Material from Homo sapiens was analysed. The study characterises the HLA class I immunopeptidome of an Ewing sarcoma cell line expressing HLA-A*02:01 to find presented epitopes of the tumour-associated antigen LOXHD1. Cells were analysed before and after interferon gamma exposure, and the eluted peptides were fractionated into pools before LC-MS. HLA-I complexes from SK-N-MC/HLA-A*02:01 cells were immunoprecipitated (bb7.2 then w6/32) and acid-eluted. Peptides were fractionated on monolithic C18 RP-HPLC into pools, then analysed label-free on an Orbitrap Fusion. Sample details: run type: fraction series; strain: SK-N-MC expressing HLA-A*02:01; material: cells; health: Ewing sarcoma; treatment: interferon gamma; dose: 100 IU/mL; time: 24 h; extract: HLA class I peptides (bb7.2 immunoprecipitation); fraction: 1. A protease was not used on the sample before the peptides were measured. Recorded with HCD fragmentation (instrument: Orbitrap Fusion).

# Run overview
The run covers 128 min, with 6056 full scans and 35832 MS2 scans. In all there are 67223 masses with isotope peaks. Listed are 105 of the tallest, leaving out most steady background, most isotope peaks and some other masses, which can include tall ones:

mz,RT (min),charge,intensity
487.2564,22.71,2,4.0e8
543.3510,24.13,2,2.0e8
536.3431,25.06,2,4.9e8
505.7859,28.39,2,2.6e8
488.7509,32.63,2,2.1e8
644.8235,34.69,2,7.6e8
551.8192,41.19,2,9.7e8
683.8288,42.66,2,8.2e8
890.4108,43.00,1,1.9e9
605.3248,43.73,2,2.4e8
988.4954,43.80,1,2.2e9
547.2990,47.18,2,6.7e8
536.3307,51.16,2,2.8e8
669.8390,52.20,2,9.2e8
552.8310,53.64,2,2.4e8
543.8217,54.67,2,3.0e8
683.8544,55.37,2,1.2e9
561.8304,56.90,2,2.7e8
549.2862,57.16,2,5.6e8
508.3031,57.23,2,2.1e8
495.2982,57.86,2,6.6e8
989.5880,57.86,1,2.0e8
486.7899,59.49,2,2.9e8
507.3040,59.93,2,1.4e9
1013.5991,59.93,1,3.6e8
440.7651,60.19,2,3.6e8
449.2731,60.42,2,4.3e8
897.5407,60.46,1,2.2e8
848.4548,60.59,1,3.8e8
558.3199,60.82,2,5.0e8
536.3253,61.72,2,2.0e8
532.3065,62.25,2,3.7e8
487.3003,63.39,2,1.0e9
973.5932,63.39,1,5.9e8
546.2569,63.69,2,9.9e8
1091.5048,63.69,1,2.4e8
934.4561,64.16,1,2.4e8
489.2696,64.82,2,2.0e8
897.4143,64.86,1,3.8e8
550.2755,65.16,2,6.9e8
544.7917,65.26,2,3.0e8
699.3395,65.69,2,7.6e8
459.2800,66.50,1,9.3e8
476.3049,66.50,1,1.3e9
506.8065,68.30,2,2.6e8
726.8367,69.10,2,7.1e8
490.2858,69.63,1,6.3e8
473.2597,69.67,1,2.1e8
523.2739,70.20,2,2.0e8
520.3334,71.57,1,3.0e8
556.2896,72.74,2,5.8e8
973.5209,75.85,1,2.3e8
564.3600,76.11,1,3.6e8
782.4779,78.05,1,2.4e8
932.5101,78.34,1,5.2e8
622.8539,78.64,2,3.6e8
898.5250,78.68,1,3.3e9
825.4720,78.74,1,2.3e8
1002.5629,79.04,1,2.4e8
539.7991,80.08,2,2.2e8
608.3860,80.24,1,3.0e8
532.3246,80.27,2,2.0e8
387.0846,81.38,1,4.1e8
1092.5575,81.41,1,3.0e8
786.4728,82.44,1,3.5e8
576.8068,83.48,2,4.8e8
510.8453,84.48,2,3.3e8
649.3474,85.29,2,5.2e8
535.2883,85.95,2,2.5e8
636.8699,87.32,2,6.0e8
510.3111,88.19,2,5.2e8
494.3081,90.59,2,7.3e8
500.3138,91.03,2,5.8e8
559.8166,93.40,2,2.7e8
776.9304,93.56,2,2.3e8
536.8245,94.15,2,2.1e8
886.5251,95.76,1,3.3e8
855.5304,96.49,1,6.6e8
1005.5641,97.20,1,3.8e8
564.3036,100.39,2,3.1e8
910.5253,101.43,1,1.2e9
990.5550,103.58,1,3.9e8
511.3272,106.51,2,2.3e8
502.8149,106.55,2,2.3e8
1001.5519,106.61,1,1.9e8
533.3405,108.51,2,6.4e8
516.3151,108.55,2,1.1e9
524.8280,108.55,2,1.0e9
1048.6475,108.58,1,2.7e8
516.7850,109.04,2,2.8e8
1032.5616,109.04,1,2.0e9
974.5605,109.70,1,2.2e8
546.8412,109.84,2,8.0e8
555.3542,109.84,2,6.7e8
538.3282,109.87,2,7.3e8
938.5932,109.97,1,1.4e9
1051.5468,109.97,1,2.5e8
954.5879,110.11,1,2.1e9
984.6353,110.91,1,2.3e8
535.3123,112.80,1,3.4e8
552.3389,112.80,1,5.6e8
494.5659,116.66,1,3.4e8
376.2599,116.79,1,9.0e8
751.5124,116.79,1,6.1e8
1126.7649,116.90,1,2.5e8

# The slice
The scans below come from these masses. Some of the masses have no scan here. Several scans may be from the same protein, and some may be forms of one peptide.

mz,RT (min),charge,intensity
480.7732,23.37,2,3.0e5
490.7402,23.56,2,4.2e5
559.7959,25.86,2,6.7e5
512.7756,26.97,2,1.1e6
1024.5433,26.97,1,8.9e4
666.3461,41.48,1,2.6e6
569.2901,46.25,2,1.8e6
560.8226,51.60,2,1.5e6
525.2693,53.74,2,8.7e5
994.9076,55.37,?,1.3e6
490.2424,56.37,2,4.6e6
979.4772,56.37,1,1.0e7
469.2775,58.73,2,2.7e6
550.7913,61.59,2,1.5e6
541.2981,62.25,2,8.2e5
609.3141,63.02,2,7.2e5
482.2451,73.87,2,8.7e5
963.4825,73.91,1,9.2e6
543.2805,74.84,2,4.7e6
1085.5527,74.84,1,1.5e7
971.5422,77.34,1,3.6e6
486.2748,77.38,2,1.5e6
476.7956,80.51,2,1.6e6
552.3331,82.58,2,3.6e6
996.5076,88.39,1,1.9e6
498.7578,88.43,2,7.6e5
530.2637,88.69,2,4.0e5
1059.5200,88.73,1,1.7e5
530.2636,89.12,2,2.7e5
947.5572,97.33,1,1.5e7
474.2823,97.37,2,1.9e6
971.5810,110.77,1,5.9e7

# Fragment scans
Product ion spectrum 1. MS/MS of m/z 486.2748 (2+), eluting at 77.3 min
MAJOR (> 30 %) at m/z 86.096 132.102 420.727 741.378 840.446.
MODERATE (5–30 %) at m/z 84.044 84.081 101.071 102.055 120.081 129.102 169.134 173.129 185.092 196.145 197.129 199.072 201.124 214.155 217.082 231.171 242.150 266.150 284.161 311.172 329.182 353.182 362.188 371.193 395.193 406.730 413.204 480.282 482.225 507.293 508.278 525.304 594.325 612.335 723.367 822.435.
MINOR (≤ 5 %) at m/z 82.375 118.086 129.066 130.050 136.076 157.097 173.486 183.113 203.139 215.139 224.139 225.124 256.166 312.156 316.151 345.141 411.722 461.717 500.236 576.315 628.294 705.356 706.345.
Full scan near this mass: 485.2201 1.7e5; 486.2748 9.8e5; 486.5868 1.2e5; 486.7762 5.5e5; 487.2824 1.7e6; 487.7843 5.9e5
Fragment ions: [(132.102, "y1"), (231.171, "y2"), (242.150, "b2"), (329.182, "b3"), (525.304, "b5"), (612.335, "b6"), (741.378, "b7"), (840.446, "b8"), (224.139, "b2-H2O"), (225.124, "b2-NH3"), (311.172, "b3-H2O"), (312.156, "b3-NH3"), (507.293, "b5-H2O"), (508.278, "b5-NH3"), (594.325, "b6-H2O"), (723.367, "b7-H2O"), (822.435, "b8-H2O"), (101.071, "a1"), (214.155, "a2"), (157.097, "int SP-CO"), (169.134, "int PV-CO"), (173.129, "int IS-CO"), (183.113, "int IS-H2O"), (185.092, "int SP"), (197.129, "int PV"), (199.072, "int SE-H2O"), (201.124, "int IS"), (217.082, "int SE"), (266.150, "int SPV-H2O"), (284.161, "int SPV"), (316.151, "int VSE"), (371.193, "int SPVS"), (413.204, "int PVSE"), (84.044, "Imm-E-H2O"), (86.096, "Imm-L/I"), (102.055, "Imm-E")]
Peptide matches:
1. QISPVSEVL (confidence 0.98)

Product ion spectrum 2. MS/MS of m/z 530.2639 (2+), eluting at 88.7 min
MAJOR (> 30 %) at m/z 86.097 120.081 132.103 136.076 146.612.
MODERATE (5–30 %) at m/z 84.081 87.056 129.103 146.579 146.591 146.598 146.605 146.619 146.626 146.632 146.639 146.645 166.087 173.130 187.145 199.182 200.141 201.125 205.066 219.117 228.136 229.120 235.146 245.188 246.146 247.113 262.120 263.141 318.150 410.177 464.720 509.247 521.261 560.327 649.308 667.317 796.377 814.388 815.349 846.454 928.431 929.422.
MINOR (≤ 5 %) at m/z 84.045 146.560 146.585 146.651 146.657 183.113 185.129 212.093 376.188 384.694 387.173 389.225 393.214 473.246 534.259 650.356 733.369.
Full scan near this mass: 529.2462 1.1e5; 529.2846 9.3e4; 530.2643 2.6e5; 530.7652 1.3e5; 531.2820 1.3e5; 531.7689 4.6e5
Fragment ions: [(132.103, "y1"), (246.146, "y2"), (393.214, "y3"), (650.356, "y6"), (263.141, "b2"), (410.177, "b3"), (509.247, "b4"), (667.317, "b6"), (814.388, "b7"), (928.431, "b8"), (228.136, "y2-H2O"), (229.120, "y2-NH3"), (376.188, "y3-NH3"), (534.259, "y5-NH3"), (649.308, "b6-H2O"), (796.377, "b7-H2O"), (235.146, "a2"), (521.261, "prec-H2O²⁺"), (219.117, "int VM(+15.99)-CO"), (247.113, "int VM(+15.99)"), (262.120, "int FN"), (86.097, "Imm-L/I"), (87.056, "Imm-N"), (120.081, "Imm-F"), (136.076, "Imm-Y")]
Peptide matches:
1. YVM(+15.99)VGTFNL (confidence 0.99)

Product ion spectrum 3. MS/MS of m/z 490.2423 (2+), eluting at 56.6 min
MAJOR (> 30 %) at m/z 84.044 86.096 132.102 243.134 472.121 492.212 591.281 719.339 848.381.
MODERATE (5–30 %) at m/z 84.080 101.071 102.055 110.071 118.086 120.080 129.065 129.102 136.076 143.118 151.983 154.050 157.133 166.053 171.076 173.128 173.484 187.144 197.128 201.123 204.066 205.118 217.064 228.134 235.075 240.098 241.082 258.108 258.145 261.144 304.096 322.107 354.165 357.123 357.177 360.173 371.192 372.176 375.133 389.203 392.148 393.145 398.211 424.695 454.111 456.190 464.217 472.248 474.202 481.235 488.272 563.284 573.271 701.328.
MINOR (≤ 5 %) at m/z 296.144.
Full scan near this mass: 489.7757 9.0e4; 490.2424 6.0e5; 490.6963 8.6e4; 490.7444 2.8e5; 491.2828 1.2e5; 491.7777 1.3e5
Fragment ions: [(132.102, "y1"), (261.144, "y2"), (389.203, "y3"), (488.272, "y4"), (235.075, "b2"), (322.107, "b3"), (393.145, "b4"), (492.212, "b5"), (591.281, "b6"), (719.339, "b7"), (848.381, "b8"), (243.134, "y2-H2O"), (371.192, "y3-H2O"), (372.176, "y3-NH3"), (171.076, "b2-CH4SO"), (217.064, "b2-H2O"), (258.108, "b3-CH4SO"), (304.096, "b3-H2O"), (375.133, "b4-H2O"), (474.202, "b5-H2O"), (573.271, "b6-H2O"), (701.328, "b7-H2O"), (464.217, "a5"), (563.284, "a6"), (481.235, "prec-H2O²⁺"), (228.134, "int VQ"), (258.145, "int SAV"), (357.177, "int VQE"), (84.044, "Imm-E-H2O"), (86.096, "Imm-L/I"), (101.071, "Imm-Q"), (102.055, "Imm-E")]
Peptide matches:
1. SM(+15.99)SAVVQEL (confidence 0.99)

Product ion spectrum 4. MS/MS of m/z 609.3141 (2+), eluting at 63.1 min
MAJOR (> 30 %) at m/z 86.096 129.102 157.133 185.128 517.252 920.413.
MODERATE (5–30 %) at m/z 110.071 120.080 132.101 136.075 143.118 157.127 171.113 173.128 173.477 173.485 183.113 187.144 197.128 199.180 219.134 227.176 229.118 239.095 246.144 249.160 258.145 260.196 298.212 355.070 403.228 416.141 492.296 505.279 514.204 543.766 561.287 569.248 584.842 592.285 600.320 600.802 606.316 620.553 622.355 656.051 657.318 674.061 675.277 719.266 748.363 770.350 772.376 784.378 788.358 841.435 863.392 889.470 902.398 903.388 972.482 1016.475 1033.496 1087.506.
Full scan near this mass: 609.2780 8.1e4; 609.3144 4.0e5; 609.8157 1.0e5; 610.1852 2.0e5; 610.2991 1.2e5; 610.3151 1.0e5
Fragment ions: [(132.101, "y1"), (246.144, "y2"), (505.279, "y4"), (748.363, "y6"), (863.392, "y7"), (920.413, "y8"), (1033.496, "y9"), (517.252, "y9²⁺"), (185.128, "b2"), (298.212, "b3"), (841.435, "b8"), (972.482, "b9"), (543.766, "b10²⁺"), (229.118, "y2-NH3"), (902.398, "y8-H2O"), (903.388, "y8-NH3"), (1016.475, "y9-NH3"), (157.133, "a2"), (600.802, "prec-NH3²⁺"), (143.118, "int LG-CO"), (171.113, "int LG"), (199.180, "int LL-CO"), (227.176, "int LL"), (258.145, "int EK"), (416.141, "int GDNE"), (86.096, "Imm-L/I")]
Peptide matches:
1. ALLGDNEKMNL (confidence 0.99)

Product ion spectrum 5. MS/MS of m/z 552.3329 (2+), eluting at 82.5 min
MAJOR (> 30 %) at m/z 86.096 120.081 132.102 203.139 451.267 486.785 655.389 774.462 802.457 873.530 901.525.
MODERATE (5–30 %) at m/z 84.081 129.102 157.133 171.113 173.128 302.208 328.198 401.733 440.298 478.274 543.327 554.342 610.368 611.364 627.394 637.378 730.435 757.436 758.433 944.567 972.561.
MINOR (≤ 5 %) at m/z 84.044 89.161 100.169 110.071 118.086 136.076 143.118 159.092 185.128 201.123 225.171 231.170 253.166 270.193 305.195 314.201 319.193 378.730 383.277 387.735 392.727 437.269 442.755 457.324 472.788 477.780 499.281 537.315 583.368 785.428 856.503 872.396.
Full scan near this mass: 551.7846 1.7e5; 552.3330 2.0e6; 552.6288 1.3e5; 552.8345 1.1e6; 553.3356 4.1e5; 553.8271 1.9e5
Fragment ions: [(132.102, "y1"), (203.139, "y2"), (302.208, "y3"), (270.193, "b2"), (383.277, "b3"), (440.298, "b4"), (554.342, "b5"), (655.389, "b6"), (328.198, "b6²⁺"), (802.457, "b7"), (401.733, "b7²⁺"), (901.525, "b8"), (451.267, "b8²⁺"), (972.561, "b9"), (486.785, "b9²⁺"), (185.128, "y2-H2O"), (253.166, "b2-NH3"), (537.315, "b5-NH3"), (637.378, "b6-H2O"), (319.193, "b6-H2O²⁺"), (785.428, "b7-NH3"), (392.727, "b7-H2O²⁺"), (442.755, "b8-NH3²⁺"), (477.780, "b9-H2O²⁺"), (478.274, "b9-NH3²⁺"), (627.394, "a6"), (774.462, "a7"), (873.530, "a8"), (944.567, "a9"), (543.327, "prec-H2O²⁺"), (143.118, "int LG-CO"), (171.113, "int LG"), (86.096, "Imm-L/I"), (120.081, "Imm-F")]
Peptide matches:
1. RLLGNTFVAL (confidence 0.99)

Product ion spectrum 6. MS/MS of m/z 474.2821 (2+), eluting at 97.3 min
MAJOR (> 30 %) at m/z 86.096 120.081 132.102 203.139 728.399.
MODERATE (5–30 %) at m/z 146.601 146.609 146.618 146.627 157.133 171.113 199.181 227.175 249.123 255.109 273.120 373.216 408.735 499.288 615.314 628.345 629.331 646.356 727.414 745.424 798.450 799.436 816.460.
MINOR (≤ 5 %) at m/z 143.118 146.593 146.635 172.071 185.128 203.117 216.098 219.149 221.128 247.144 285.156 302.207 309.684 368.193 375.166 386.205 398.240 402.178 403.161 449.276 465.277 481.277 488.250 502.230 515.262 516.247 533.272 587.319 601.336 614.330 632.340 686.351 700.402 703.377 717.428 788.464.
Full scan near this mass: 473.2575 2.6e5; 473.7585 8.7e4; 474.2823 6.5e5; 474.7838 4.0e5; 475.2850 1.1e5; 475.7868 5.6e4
Relative to scan 5, the neutral mass is about 156.10 Da lighter. Recurring here: that scan's y1, y2 and y3. Shifted by that mass: that scan's b3 to 227.175 (b2 here), b5 to 398.240 (b4 here), b6 to 499.288 (b5 here), b7 to 646.356 (b6 here), b8 to 745.424 (b7 here).
Fragment ions: [(132.102, "y1"), (203.139, "y2"), (302.207, "y3"), (449.276, "y4"), (227.175, "b2"), (398.240, "b4"), (499.288, "b5"), (646.356, "b6"), (745.424, "b7"), (816.460, "b8"), (185.128, "y2-H2O"), (703.377, "y7-H2O"), (481.277, "b5-H2O"), (628.345, "b6-H2O"), (629.331, "b6-NH3"), (727.414, "b7-H2O"), (728.399, "b7-NH3"), (798.450, "b8-H2O"), (799.436, "b8-NH3"), (199.181, "a2"), (717.428, "a7"), (788.464, "a8"), (465.277, "prec-H2O²⁺"), (143.118, "int LG-CO"), (171.113, "int LG"), (172.071, "int GN"), (216.098, "int NT"), (219.149, "int FV-CO"), (221.128, "int TF-CO"), (247.144, "int FV"), (249.123, "int TF"), (255.109, "int GNT-H2O"), (273.120, "int GNT"), (285.156, "int LGN"), (386.205, "int LGNT"), (86.096, "Imm-L/I"), (120.081, "Imm-F")]
Peptide matches:
1. LLGNTFVAL (confidence 0.99)

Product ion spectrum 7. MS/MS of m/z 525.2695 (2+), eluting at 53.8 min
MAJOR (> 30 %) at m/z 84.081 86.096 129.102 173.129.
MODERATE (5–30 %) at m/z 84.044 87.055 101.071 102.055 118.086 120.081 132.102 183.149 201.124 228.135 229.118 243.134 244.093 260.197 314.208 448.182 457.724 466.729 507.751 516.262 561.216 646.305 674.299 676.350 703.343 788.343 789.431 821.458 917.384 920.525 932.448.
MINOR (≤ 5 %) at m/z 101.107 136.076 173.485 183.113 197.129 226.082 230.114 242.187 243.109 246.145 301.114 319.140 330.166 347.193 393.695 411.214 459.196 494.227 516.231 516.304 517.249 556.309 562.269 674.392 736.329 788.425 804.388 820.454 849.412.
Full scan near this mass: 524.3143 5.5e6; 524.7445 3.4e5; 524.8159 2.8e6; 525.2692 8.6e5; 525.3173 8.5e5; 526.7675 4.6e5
Fragment ions: [(118.086, "y1"), (246.145, "y2"), (347.193, "y3"), (494.227, "y4"), (736.329, "y6"), (849.412, "y7"), (201.124, "b2"), (314.208, "b3"), (556.309, "b5"), (703.343, "b6"), (804.388, "b7"), (932.448, "b8"), (228.135, "y2-H2O"), (229.118, "y2-NH3"), (330.166, "y3-NH3"), (183.113, "b2-H2O"), (173.129, "a2"), (516.262, "prec-H2O²⁺"), (84.044, "Imm-Q-NH3"), (86.096, "Imm-L/I"), (87.055, "Imm-N"), (101.071, "Imm-Q")]
Peptide matches:
1. SLINQM(+15.99)TQV (confidence 0.99)

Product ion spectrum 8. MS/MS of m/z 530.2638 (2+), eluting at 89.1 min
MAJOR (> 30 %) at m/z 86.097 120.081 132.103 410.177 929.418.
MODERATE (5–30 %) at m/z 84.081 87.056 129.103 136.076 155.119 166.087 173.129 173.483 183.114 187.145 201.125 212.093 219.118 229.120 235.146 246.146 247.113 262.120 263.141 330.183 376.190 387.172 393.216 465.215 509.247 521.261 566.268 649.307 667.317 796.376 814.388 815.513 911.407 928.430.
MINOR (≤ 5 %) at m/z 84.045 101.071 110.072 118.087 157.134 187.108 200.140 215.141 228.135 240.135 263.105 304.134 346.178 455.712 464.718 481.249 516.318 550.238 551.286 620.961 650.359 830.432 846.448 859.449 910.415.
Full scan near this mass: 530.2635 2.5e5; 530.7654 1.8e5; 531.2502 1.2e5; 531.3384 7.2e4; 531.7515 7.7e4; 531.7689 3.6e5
Same precursor as scan 2 and at about the same time. The peaks in common include that scan's b4, b6, b7, b8, y1, y2, y3 and y6.
Fragment ions: [(132.103, "y1"), (246.146, "y2"), (393.216, "y3"), (551.286, "y5"), (650.359, "y6"), (263.141, "b2"), (410.177, "b3"), (509.247, "b4"), (566.268, "b5"), (667.317, "b6"), (814.388, "b7"), (928.430, "b8"), (228.135, "y2-H2O"), (229.120, "y2-NH3"), (376.190, "y3-NH3"), (346.178, "b3-CH4SO"), (649.307, "b6-H2O"), (796.376, "b7-H2O"), (910.415, "b8-H2O"), (911.407, "b8-NH3"), (235.146, "a2"), (481.249, "a4"), (521.261, "prec-H2O²⁺"), (219.118, "int VM(+15.99)-CO"), (247.113, "int VM(+15.99)"), (262.120, "int FN"), (304.134, "int M(+15.99)VG"), (86.097, "Imm-L/I"), (87.056, "Imm-N"), (120.081, "Imm-F"), (136.076, "Imm-Y")]
Peptide matches:
1. YVM(+15.99)VGTFNL (confidence 0.99)

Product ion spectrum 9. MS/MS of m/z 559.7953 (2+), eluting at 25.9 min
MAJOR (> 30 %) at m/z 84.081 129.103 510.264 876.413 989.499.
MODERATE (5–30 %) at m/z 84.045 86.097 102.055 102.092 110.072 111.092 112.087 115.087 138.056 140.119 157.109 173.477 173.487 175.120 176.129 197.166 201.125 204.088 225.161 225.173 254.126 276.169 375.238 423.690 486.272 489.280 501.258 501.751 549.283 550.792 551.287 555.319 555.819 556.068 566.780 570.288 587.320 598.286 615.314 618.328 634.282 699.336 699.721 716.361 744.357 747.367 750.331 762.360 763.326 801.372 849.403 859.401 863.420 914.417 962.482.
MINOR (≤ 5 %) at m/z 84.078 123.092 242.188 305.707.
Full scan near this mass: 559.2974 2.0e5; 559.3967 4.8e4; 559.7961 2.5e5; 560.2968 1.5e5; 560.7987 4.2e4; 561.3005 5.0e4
Fragment ions: [(375.238, "y3"), (849.403, "y7"), (962.482, "y8"), (486.272, "b4"), (615.314, "b5"), (744.357, "b6"), (501.258, "b8²⁺"), (598.286, "b5-NH3"), (587.320, "a5"), (716.361, "a6"), (550.792, "prec-H2O²⁺"), (551.287, "prec-NH3²⁺"), (84.045, "Imm-E-H2O"), (86.097, "Imm-L/I"), (102.055, "Imm-E"), (112.087, "Imm-R-NH3")]
Peptide matches:
1. RLSEEETRV (confidence 0.99)
Likely interfering peptide: KLEEENRSL [z=2] - b2 242.188, y4 489.280, y5 618.328, y6 747.367, y7 876.413, y8 989.499

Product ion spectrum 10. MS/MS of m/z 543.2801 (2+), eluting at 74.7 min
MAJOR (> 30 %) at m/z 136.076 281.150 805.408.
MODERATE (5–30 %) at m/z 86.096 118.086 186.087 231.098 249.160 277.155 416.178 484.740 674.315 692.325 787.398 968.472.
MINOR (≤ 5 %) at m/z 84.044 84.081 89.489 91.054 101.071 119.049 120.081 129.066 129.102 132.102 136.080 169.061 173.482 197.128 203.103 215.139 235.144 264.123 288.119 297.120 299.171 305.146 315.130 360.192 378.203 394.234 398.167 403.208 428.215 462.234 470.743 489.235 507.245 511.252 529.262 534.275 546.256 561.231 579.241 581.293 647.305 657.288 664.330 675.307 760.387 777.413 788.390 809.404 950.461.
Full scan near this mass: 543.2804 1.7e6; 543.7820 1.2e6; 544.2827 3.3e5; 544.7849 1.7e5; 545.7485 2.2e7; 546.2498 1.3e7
Fragment ions: [(118.086, "y1"), (281.150, "y2"), (394.234, "y3"), (809.404, "y7"), (277.155, "b2"), (378.203, "b3"), (507.245, "b4"), (692.325, "b6"), (805.408, "b7"), (968.472, "b8"), (360.192, "b3-H2O"), (489.235, "b4-H2O"), (546.256, "b5-H2O"), (674.315, "b6-H2O"), (787.398, "b7-H2O"), (788.390, "b7-NH3"), (950.461, "b8-H2O"), (249.160, "a2"), (664.330, "a6"), (777.413, "a7"), (534.275, "prec-H2O²⁺"), (186.087, "int GQ"), (197.128, "int IT-H2O"), (203.103, "int TE-CO"), (215.139, "int IT"), (231.098, "int TE"), (288.119, "int TEG"), (297.120, "int EGQ-H2O"), (299.171, "int GQI"), (315.130, "int EGQ"), (416.178, "int TEGQ"), (428.215, "int EGQI"), (462.234, "int GQIY"), (84.044, "Imm-E-H2O"), (86.096, "Imm-L/I"), (101.071, "Imm-Q"), (136.076, "Imm-Y")]
Peptide matches:
1. YITEGQIYV (confidence 0.99)

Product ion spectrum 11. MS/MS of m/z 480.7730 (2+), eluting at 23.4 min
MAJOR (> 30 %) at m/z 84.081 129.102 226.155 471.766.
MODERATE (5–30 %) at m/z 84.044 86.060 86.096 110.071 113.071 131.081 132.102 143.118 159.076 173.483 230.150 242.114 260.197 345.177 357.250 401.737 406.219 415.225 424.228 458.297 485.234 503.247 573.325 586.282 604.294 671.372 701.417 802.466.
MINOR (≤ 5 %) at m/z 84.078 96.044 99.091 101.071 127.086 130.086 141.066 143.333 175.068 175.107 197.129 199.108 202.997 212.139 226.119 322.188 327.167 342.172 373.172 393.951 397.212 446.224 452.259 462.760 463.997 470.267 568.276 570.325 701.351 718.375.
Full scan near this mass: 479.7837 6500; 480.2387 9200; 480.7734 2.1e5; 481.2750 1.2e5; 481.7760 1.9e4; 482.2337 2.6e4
Fragment ions: [(132.102, "y1"), (260.197, "y2"), (357.250, "y3"), (458.297, "y4"), (573.325, "y5"), (701.417, "y6"), (802.466, "y7"), (401.737, "y7²⁺"), (452.259, "y8²⁺"), (159.076, "b2"), (503.247, "b5"), (604.294, "b6"), (701.351, "b7"), (415.225, "b8²⁺"), (141.066, "b2-H2O"), (242.114, "b3-H2O"), (485.234, "b5-H2O"), (586.282, "b6-H2O"), (342.172, "b7-H2O²⁺"), (406.219, "b8-H2O²⁺"), (131.081, "a2"), (471.766, "prec-H2O²⁺"), (199.108, "int TP"), (212.139, "int TK-H2O"), (226.155, "int PK"), (230.150, "int TK"), (327.167, "int TKD-H2O"), (345.177, "int TKD"), (446.224, "int TTKD"), (84.081, "Imm-K-NH3"), (86.096, "Imm-L/I")]
Peptide matches:
1. GTTKDTPKL (confidence 0.99)

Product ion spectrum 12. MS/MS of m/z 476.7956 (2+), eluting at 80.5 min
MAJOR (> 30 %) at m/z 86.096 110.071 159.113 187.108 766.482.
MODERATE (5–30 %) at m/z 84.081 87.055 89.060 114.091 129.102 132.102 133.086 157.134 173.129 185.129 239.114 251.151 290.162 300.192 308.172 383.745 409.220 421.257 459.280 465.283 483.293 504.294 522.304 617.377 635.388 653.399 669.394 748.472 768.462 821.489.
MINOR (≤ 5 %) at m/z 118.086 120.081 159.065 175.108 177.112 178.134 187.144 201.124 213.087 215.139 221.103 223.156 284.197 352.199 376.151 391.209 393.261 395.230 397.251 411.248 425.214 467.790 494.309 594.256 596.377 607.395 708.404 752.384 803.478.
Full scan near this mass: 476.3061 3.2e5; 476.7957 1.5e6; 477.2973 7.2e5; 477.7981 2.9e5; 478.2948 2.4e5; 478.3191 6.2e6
Fragment ions: [(132.102, "y1"), (483.293, "y4"), (596.377, "y5"), (653.399, "y6"), (766.482, "y7"), (383.745, "y7²⁺"), (187.108, "b2"), (300.192, "b3"), (708.404, "b7"), (821.489, "b8"), (411.248, "b8²⁺"), (114.091, "y1-H2O"), (465.283, "y4-H2O"), (635.388, "y6-H2O"), (748.472, "y7-H2O"), (803.478, "b8-H2O"), (159.113, "a2"), (467.790, "prec-H2O²⁺"), (187.144, "int TL-CO"), (215.139, "int TL"), (221.103, "int HT-H2O"), (223.156, "int LH-CO"), (239.114, "int HT"), (251.151, "int LH"), (284.197, "int LGL"), (308.172, "int GLH"), (352.199, "int LHT"), (409.220, "int GLHT"), (421.257, "int LGLH"), (86.096, "Imm-L/I"), (110.071, "Imm-H")]
Peptide matches:
1. SVLGLHTLL (confidence 0.99)

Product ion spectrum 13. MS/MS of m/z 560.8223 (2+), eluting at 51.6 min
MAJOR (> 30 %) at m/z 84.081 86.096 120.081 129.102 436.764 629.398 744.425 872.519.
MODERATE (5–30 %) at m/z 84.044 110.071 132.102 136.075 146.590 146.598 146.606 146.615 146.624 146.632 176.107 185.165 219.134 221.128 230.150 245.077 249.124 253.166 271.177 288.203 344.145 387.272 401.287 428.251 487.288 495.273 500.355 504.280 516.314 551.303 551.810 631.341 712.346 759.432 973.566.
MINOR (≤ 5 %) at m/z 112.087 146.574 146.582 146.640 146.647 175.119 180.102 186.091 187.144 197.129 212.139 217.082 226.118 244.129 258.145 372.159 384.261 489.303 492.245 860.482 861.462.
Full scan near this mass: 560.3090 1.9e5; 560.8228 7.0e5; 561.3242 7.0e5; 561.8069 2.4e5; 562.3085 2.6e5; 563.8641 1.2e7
Fragment ions: [(132.102, "y1"), (288.203, "y2"), (401.287, "y3"), (500.355, "y4"), (629.398, "y5"), (744.425, "y6"), (872.519, "y7"), (436.764, "y7²⁺"), (973.566, "y8"), (487.288, "y8²⁺"), (249.124, "b2"), (492.245, "b4"), (495.273, "b8²⁺"), (271.177, "y2-NH3"), (384.261, "y3-NH3"), (428.251, "y7-NH3²⁺"), (221.128, "a2"), (212.139, "int TK-H2O"), (217.082, "int DE-CO"), (230.150, "int TK"), (244.129, "int KD"), (245.077, "int DE"), (344.145, "int DEV"), (84.044, "Imm-E-H2O"), (84.081, "Imm-K-NH3"), (86.096, "Imm-L/I"), (112.087, "Imm-R-NH3"), (120.081, "Imm-F")]
Peptide matches:
1. FTKDEVIRL (confidence 0.99)

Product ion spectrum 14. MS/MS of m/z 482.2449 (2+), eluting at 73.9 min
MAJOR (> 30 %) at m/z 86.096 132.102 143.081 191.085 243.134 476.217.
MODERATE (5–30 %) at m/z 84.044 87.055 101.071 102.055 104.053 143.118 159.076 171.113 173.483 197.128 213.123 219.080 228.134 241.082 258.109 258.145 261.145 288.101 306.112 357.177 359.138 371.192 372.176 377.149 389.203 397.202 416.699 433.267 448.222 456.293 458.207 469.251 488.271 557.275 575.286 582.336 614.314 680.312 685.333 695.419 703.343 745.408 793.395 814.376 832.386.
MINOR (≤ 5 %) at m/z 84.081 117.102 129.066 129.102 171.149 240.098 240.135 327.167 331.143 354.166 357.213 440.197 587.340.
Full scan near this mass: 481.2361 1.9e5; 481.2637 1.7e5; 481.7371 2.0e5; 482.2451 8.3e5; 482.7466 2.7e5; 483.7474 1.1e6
Compared with scan 3, this peptide measures about 15.99 Da lighter. The peaks in common include that scan's y1, y2, y3 and y4. Shifted by that mass: that scan's b2 to 219.080, b3 to 306.112, b4 to 377.149, b5 to 476.217, b6 to 575.286.
Fragment ions: [(132.102, "y1"), (261.145, "y2"), (389.203, "y3"), (488.271, "y4"), (587.340, "y5"), (745.408, "y7"), (219.080, "b2"), (306.112, "b3"), (377.149, "b4"), (476.217, "b5"), (575.286, "b6"), (703.343, "b7"), (832.386, "b8"), (243.134, "y2-H2O"), (371.192, "y3-H2O"), (372.176, "y3-NH3"), (288.101, "b3-H2O"), (359.138, "b4-H2O"), (458.207, "b5-H2O"), (557.275, "b6-H2O"), (685.333, "b7-H2O"), (814.376, "b8-H2O"), (191.085, "a2"), (448.222, "a5"), (143.118, "int AV-CO"), (159.076, "int SA"), (171.113, "int AV"), (228.134, "int VQ"), (240.098, "int QE-H2O"), (240.135, "int SAV-H2O"), (258.109, "int QE"), (258.145, "int SAV"), (357.177, "int VQE"), (357.213, "int SAVV"), (84.044, "Imm-E-H2O"), (86.096, "Imm-L/I"), (101.071, "Imm-Q"), (102.055, "Imm-E"), (104.053, "Imm-M")]
Peptide matches:
1. SMSAVVQEL (confidence 0.99)

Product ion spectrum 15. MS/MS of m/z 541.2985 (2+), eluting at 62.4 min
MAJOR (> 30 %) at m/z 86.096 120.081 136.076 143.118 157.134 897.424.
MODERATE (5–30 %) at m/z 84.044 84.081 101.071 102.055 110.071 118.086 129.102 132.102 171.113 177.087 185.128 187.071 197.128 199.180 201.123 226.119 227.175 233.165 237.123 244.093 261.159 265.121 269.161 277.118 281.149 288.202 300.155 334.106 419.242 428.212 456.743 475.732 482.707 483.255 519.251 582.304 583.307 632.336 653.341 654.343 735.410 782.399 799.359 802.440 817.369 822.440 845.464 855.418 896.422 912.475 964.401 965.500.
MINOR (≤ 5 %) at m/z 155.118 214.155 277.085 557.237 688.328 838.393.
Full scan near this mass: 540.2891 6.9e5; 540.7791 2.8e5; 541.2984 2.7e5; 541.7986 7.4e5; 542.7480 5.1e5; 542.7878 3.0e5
Fragment ions: [(132.102, "y1"), (269.161, "y2"), (855.418, "y7"), (428.212, "y7²⁺"), (227.175, "b2"), (838.393, "y7-NH3"), (199.180, "a2"), (84.044, "Imm-E-H2O"), (86.096, "Imm-L/I"), (101.071, "Imm-Q"), (102.055, "Imm-E"), (110.071, "Imm-H")]
Peptide matches:
1. LLQESLEHI (confidence 0.25)
2. other (confidence 0.75)
Likely interfering peptide: ALDQAYMRI [z=2] - b2 185.128, y2 288.202, b3 300.155, y3 419.242, y4 582.304, y5 653.341

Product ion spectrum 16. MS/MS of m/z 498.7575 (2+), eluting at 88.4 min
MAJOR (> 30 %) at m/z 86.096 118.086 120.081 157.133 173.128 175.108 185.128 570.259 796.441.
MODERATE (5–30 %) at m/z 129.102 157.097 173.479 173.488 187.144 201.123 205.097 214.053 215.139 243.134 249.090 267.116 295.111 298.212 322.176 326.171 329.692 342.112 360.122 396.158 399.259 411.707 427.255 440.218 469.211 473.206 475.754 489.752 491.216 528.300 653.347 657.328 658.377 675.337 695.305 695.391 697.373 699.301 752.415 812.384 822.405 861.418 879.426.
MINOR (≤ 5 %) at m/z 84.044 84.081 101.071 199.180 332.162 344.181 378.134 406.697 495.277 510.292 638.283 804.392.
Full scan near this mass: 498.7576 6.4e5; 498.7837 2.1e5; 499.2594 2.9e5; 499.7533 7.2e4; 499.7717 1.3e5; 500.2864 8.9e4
Fragment ions: [(118.086, "y1"), (175.108, "y2"), (322.176, "y3"), (469.211, "y4"), (570.259, "y5"), (699.301, "y6"), (812.384, "y7"), (185.128, "b2"), (298.212, "b3"), (427.255, "b4"), (528.300, "b5"), (675.337, "b6"), (822.405, "b7"), (879.426, "b8"), (157.097, "y2-H2O"), (510.292, "b5-H2O"), (657.328, "b6-H2O"), (804.392, "b7-H2O"), (861.418, "b8-H2O"), (157.133, "a2"), (399.259, "a4"), (489.752, "prec-H2O²⁺"), (205.097, "int FG"), (215.139, "int LE-CO"), (243.134, "int LE"), (249.090, "int TM(+15.99)"), (267.116, "int M(+15.99)F-CO"), (295.111, "int M(+15.99)F"), (326.171, "int LET-H2O"), (344.181, "int LET"), (360.122, "int ETM(+15.99)-H2O"), (378.134, "int ETM(+15.99)"), (396.158, "int TM(+15.99)F"), (491.216, "int LETM(+15.99)"), (84.044, "Imm-E-H2O"), (86.096, "Imm-L/I"), (120.081, "Imm-F")]
Peptide matches:
1. ALLETM(+15.99)FGV (confidence 0.99)

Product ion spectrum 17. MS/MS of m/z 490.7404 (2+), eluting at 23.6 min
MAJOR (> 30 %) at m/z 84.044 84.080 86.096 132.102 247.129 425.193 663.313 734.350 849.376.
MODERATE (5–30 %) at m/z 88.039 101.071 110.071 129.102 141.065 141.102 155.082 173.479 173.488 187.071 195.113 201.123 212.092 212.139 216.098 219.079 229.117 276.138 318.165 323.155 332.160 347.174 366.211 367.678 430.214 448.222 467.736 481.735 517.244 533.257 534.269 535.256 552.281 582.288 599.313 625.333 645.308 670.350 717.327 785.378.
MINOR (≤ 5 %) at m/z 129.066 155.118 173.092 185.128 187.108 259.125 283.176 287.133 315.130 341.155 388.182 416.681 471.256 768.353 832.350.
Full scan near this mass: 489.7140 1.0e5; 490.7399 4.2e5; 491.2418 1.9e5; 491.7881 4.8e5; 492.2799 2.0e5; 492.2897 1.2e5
Fragment ions: [(132.102, "y1"), (247.129, "y2"), (318.165, "y3"), (533.257, "y5"), (276.138, "b2"), (347.174, "b3"), (448.222, "b4"), (535.256, "b5"), (663.313, "b6"), (332.160, "b6²⁺"), (734.350, "b7"), (367.678, "b7²⁺"), (849.376, "b8"), (425.193, "b8²⁺"), (229.117, "y2-H2O"), (212.139, "b2-CH4SO"), (283.176, "b3-CH4SO"), (430.214, "b4-H2O"), (471.256, "b5-CH4SO"), (517.244, "b5-H2O"), (259.125, "b5-H2O²⁺"), (599.313, "b6-CH4SO"), (645.308, "b6-H2O"), (323.155, "b6-H2O²⁺"), (670.350, "b7-CH4SO"), (717.327, "b7-NH3"), (785.378, "b8-CH4SO"), (832.350, "b8-NH3"), (416.681, "b8-NH3²⁺"), (481.735, "prec-H2O²⁺"), (155.082, "int AT-H2O"), (173.092, "int AT"), (187.071, "int AD"), (216.098, "int SQ"), (219.079, "int M(+15.99)A"), (287.133, "int SQA"), (315.130, "int QAD"), (388.182, "int ATSQ"), (84.044, "Imm-Q-NH3"), (84.080, "Imm-K-NH3"), (86.096, "Imm-L/I"), (88.039, "Imm-D"), (101.071, "Imm-Q")]
Peptide matches:
1. KM(+15.99)ATSQADI (confidence 0.99)

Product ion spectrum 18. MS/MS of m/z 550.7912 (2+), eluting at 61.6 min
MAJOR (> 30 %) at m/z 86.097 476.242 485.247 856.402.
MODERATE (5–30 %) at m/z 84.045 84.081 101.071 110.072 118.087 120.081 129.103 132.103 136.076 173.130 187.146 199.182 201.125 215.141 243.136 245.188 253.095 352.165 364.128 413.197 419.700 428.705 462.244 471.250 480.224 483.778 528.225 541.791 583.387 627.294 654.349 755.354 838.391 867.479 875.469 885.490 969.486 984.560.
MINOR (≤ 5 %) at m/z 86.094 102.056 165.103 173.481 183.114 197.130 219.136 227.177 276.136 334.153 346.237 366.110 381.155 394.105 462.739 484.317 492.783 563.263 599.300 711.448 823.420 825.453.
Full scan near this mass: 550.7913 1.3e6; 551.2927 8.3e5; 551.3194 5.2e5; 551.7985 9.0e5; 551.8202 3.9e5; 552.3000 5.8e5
Fragment ions: [(132.103, "y1"), (245.188, "y2"), (346.237, "y3"), (825.453, "y7"), (276.136, "b2"), (413.197, "b3"), (528.225, "b4"), (627.294, "b5"), (755.354, "b6"), (856.402, "b7"), (428.705, "b7²⁺"), (969.486, "b8"), (485.247, "b8²⁺"), (227.177, "y2-H2O"), (838.391, "b7-H2O"), (419.700, "b7-H2O²⁺"), (476.242, "b8-H2O²⁺"), (599.300, "a5"), (541.791, "prec-H2O²⁺"), (187.146, "int TL-CO"), (197.130, "int TL-H2O"), (215.141, "int TL"), (253.095, "int HD"), (352.165, "int HDV"), (381.155, "int QHD"), (480.224, "int QHDV"), (84.045, "Imm-Q-NH3"), (86.097, "Imm-L/I"), (101.071, "Imm-Q"), (110.072, "Imm-H"), (120.081, "Imm-F")]
Peptide matches:
1. FQHDVQTLL (confidence 0.99)

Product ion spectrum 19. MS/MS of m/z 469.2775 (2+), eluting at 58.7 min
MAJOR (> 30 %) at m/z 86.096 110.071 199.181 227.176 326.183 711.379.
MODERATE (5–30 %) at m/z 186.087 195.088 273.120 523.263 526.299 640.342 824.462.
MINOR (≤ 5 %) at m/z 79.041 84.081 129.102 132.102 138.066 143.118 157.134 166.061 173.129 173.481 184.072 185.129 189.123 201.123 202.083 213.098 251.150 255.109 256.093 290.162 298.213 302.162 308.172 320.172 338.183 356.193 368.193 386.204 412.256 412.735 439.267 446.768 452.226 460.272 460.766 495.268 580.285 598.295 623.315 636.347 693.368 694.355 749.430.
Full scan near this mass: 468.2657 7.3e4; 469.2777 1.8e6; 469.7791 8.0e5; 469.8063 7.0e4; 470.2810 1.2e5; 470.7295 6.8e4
Fragment ions: [(132.102, "y1"), (189.123, "y2"), (326.183, "y3"), (439.267, "y4"), (526.299, "y5"), (640.342, "y6"), (711.379, "y7"), (356.193, "y7²⁺"), (824.462, "y8"), (412.735, "y8²⁺"), (227.176, "b2"), (298.213, "b3"), (412.256, "b4"), (749.430, "b7"), (308.172, "y3-H2O"), (623.315, "y6-NH3"), (693.368, "y7-H2O"), (694.355, "y7-NH3"), (199.181, "a2"), (460.272, "prec-H2O²⁺"), (460.766, "prec-NH3²⁺"), (157.134, "int LA-CO"), (173.129, "int SI-CO"), (184.072, "int NS-H2O"), (185.129, "int LA"), (186.087, "int AN"), (195.088, "int HG"), (201.123, "int SI"), (202.083, "int NS"), (251.150, "int IH"), (255.109, "int ANS-H2O"), (273.120, "int ANS"), (320.172, "int SIH-H2O"), (338.183, "int SIH"), (386.204, "int LANS"), (452.226, "int NSIH"), (86.096, "Imm-L/I"), (110.071, "Imm-H")]
Peptide matches:
1. LLANSIHGL (confidence 0.99)

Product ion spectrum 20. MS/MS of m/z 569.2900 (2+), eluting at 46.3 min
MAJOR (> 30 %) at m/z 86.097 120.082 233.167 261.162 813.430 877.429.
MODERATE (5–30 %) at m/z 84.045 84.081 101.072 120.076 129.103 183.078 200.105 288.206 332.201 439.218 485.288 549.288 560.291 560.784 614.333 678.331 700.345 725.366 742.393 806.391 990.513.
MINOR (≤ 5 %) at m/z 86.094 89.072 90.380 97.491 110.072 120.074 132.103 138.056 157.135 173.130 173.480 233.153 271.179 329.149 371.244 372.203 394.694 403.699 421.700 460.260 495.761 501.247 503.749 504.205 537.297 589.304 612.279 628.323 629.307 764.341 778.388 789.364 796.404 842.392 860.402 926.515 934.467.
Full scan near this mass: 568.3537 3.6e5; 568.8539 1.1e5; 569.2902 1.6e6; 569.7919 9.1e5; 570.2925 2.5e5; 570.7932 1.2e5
Fragment ions: [(132.103, "y1"), (288.206, "y2"), (549.288, "y4"), (678.331, "y5"), (806.391, "y6"), (403.699, "y6²⁺"), (877.429, "y7"), (439.218, "y7²⁺"), (990.513, "y8"), (495.761, "y8²⁺"), (261.162, "b2"), (332.201, "b3"), (460.260, "b4"), (589.304, "b5"), (503.749, "b8²⁺"), (271.179, "y2-NH3"), (371.244, "y3-CH4SO"), (485.288, "y4-CH4SO"), (614.333, "y5-CH4SO"), (742.393, "y6-CH4SO"), (789.364, "y6-NH3"), (394.694, "y6-H2O²⁺"), (813.430, "y7-CH4SO"), (860.402, "y7-NH3"), (926.515, "y8-CH4SO"), (233.167, "a2"), (537.297, "prec-CH4SO²⁺"), (560.291, "prec-H2O²⁺"), (560.784, "prec-NH3²⁺"), (200.105, "int AQ"), (329.149, "int AQE"), (84.045, "Imm-E-H2O"), (86.097, "Imm-L/I"), (101.072, "Imm-Q"), (120.082, "Imm-F")]
Peptide matches:
1. FLAQENM(+15.99)RL (confidence 0.99)

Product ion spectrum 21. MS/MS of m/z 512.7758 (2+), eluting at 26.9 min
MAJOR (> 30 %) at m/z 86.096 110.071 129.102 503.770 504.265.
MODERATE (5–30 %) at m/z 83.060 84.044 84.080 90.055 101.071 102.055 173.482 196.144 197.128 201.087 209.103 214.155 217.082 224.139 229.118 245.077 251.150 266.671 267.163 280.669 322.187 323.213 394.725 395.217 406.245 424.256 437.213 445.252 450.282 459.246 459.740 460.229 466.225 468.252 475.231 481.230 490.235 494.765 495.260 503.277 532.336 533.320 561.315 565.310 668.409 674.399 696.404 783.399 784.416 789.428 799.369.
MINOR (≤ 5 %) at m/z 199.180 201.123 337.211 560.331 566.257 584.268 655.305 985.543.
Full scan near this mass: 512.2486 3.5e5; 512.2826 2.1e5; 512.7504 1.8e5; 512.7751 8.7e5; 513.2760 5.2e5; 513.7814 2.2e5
Fragment ions: [(90.055, "y1"), (584.268, "y5"), (655.305, "y6"), (783.399, "y7"), (468.252, "b8²⁺"), (201.087, "y2-H2O"), (566.257, "y5-H2O"), (224.139, "b2-H2O"), (424.256, "b4-NH3"), (560.331, "b5-H2O"), (561.315, "b5-NH3"), (280.669, "b5-H2O²⁺"), (674.399, "b6-NH3"), (337.211, "b6-H2O²⁺"), (789.428, "b7-NH3"), (394.725, "b7-H2O²⁺"), (395.217, "b7-NH3²⁺"), (459.246, "b8-H2O²⁺"), (459.740, "b8-NH3²⁺"), (101.071, "a1"), (214.155, "a2"), (503.770, "prec-H2O²⁺"), (504.265, "prec-NH3²⁺"), (201.123, "int LD-CO"), (209.103, "int AH"), (217.082, "int DE-CO"), (229.118, "int LD"), (245.077, "int DE"), (251.150, "int HL"), (322.187, "int AHL"), (437.213, "int AHLD"), (450.282, "int LKAH"), (84.044, "Imm-E-H2O"), (84.080, "Imm-K-NH3"), (86.096, "Imm-L/I"), (102.055, "Imm-E"), (110.071, "Imm-H")]
Peptide matches:
1. QLKAHLDEA (confidence 0.99)

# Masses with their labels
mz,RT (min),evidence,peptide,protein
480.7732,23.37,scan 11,GTTKDTPKL,MAGED1 (or a close relative)
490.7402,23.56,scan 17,KM(+15.99)ATSQADI,MAGED1
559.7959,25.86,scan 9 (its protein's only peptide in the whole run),RLSEEETRV,MELK (rests on one peptide)
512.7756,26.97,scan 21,QLKAHLDEA,RNF20
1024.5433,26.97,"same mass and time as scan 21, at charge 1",QLKAHLDEA,RNF20
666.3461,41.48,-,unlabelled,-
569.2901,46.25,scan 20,FLAQENM(+15.99)RL,RNF20
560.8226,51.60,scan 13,FTKDEVIRL,MAFB
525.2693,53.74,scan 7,SLINQM(+15.99)TQV,INPP4A
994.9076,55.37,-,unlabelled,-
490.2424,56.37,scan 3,SM(+15.99)SAVVQEL,PRR14L
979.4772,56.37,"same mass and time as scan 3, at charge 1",SM(+15.99)SAVVQEL,PRR14L
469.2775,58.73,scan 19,LLANSIHGL,INPP4A
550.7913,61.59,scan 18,FQHDVQTLL,SAMD9L
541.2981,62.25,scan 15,LLQESLEHI (only a guess),"NAA16, if the peptide is right"
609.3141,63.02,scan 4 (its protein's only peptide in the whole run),ALLGDNEKMNL,PIK3C3 (rests on one peptide)
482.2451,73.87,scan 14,SMSAVVQEL,PRR14L
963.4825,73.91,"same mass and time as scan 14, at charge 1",SMSAVVQEL,PRR14L
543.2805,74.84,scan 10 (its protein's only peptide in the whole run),YITEGQIYV,ATP6V1B2 (rests on one peptide)
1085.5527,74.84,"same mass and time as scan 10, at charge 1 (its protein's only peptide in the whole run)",YITEGQIYV,ATP6V1B2 (rests on one peptide)
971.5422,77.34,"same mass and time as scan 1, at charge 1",QISPVSEVL,PRR14L
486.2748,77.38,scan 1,QISPVSEVL,PRR14L
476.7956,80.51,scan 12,SVLGLHTLL,PRR14L
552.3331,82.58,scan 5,RLLGNTFVAL,BAG6
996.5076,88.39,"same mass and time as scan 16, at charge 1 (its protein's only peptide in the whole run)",ALLETM(+15.99)FGV,LCLAT1 (rests on one peptide)
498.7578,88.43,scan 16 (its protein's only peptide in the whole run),ALLETM(+15.99)FGV,LCLAT1 (rests on one peptide)
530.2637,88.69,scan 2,YVM(+15.99)VGTFNL,BAG6
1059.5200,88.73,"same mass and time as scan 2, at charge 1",YVM(+15.99)VGTFNL,BAG6
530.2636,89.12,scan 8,YVM(+15.99)VGTFNL,BAG6
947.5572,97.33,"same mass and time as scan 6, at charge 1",LLGNTFVAL,BAG6
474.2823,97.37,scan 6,LLGNTFVAL,BAG6
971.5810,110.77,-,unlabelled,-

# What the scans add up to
- Scans 1, 3, 12 and 14: 3 peptides of Protein PRR14L (PRR14L, Q5THK1). These scans cover residues 16-24, 580-588 and 1816-1824 of its 2151 residues.
- Scans 2, 5, 6 and 8: 3 peptides of Large proline-rich protein BAG6 (BAG6, P46379). These scans cover residues 132-140 and 331-340 of its 1132 residues.
- Scans 7 and 19: 2 peptides of Inositol polyphosphate-4-phosphatase type I A (INPP4A, Q96PE3). These scans cover residues 107-115 and 466-474 of its 977 residues.
- Scans 11 and 17: 2 peptides of Melanoma-associated antigen D1 (MAGED1, Q9Y5V3). These scans cover residues 204-212 and 552-560 of its 778 residues. 1 of the peptides could also come from a close relative.
- Scans 20 and 21: 2 peptides of E3 ubiquitin-protein ligase BRE1A (RNF20, Q5VTR2). These scans cover residues 224-232 and 397-405 of its 975 residues.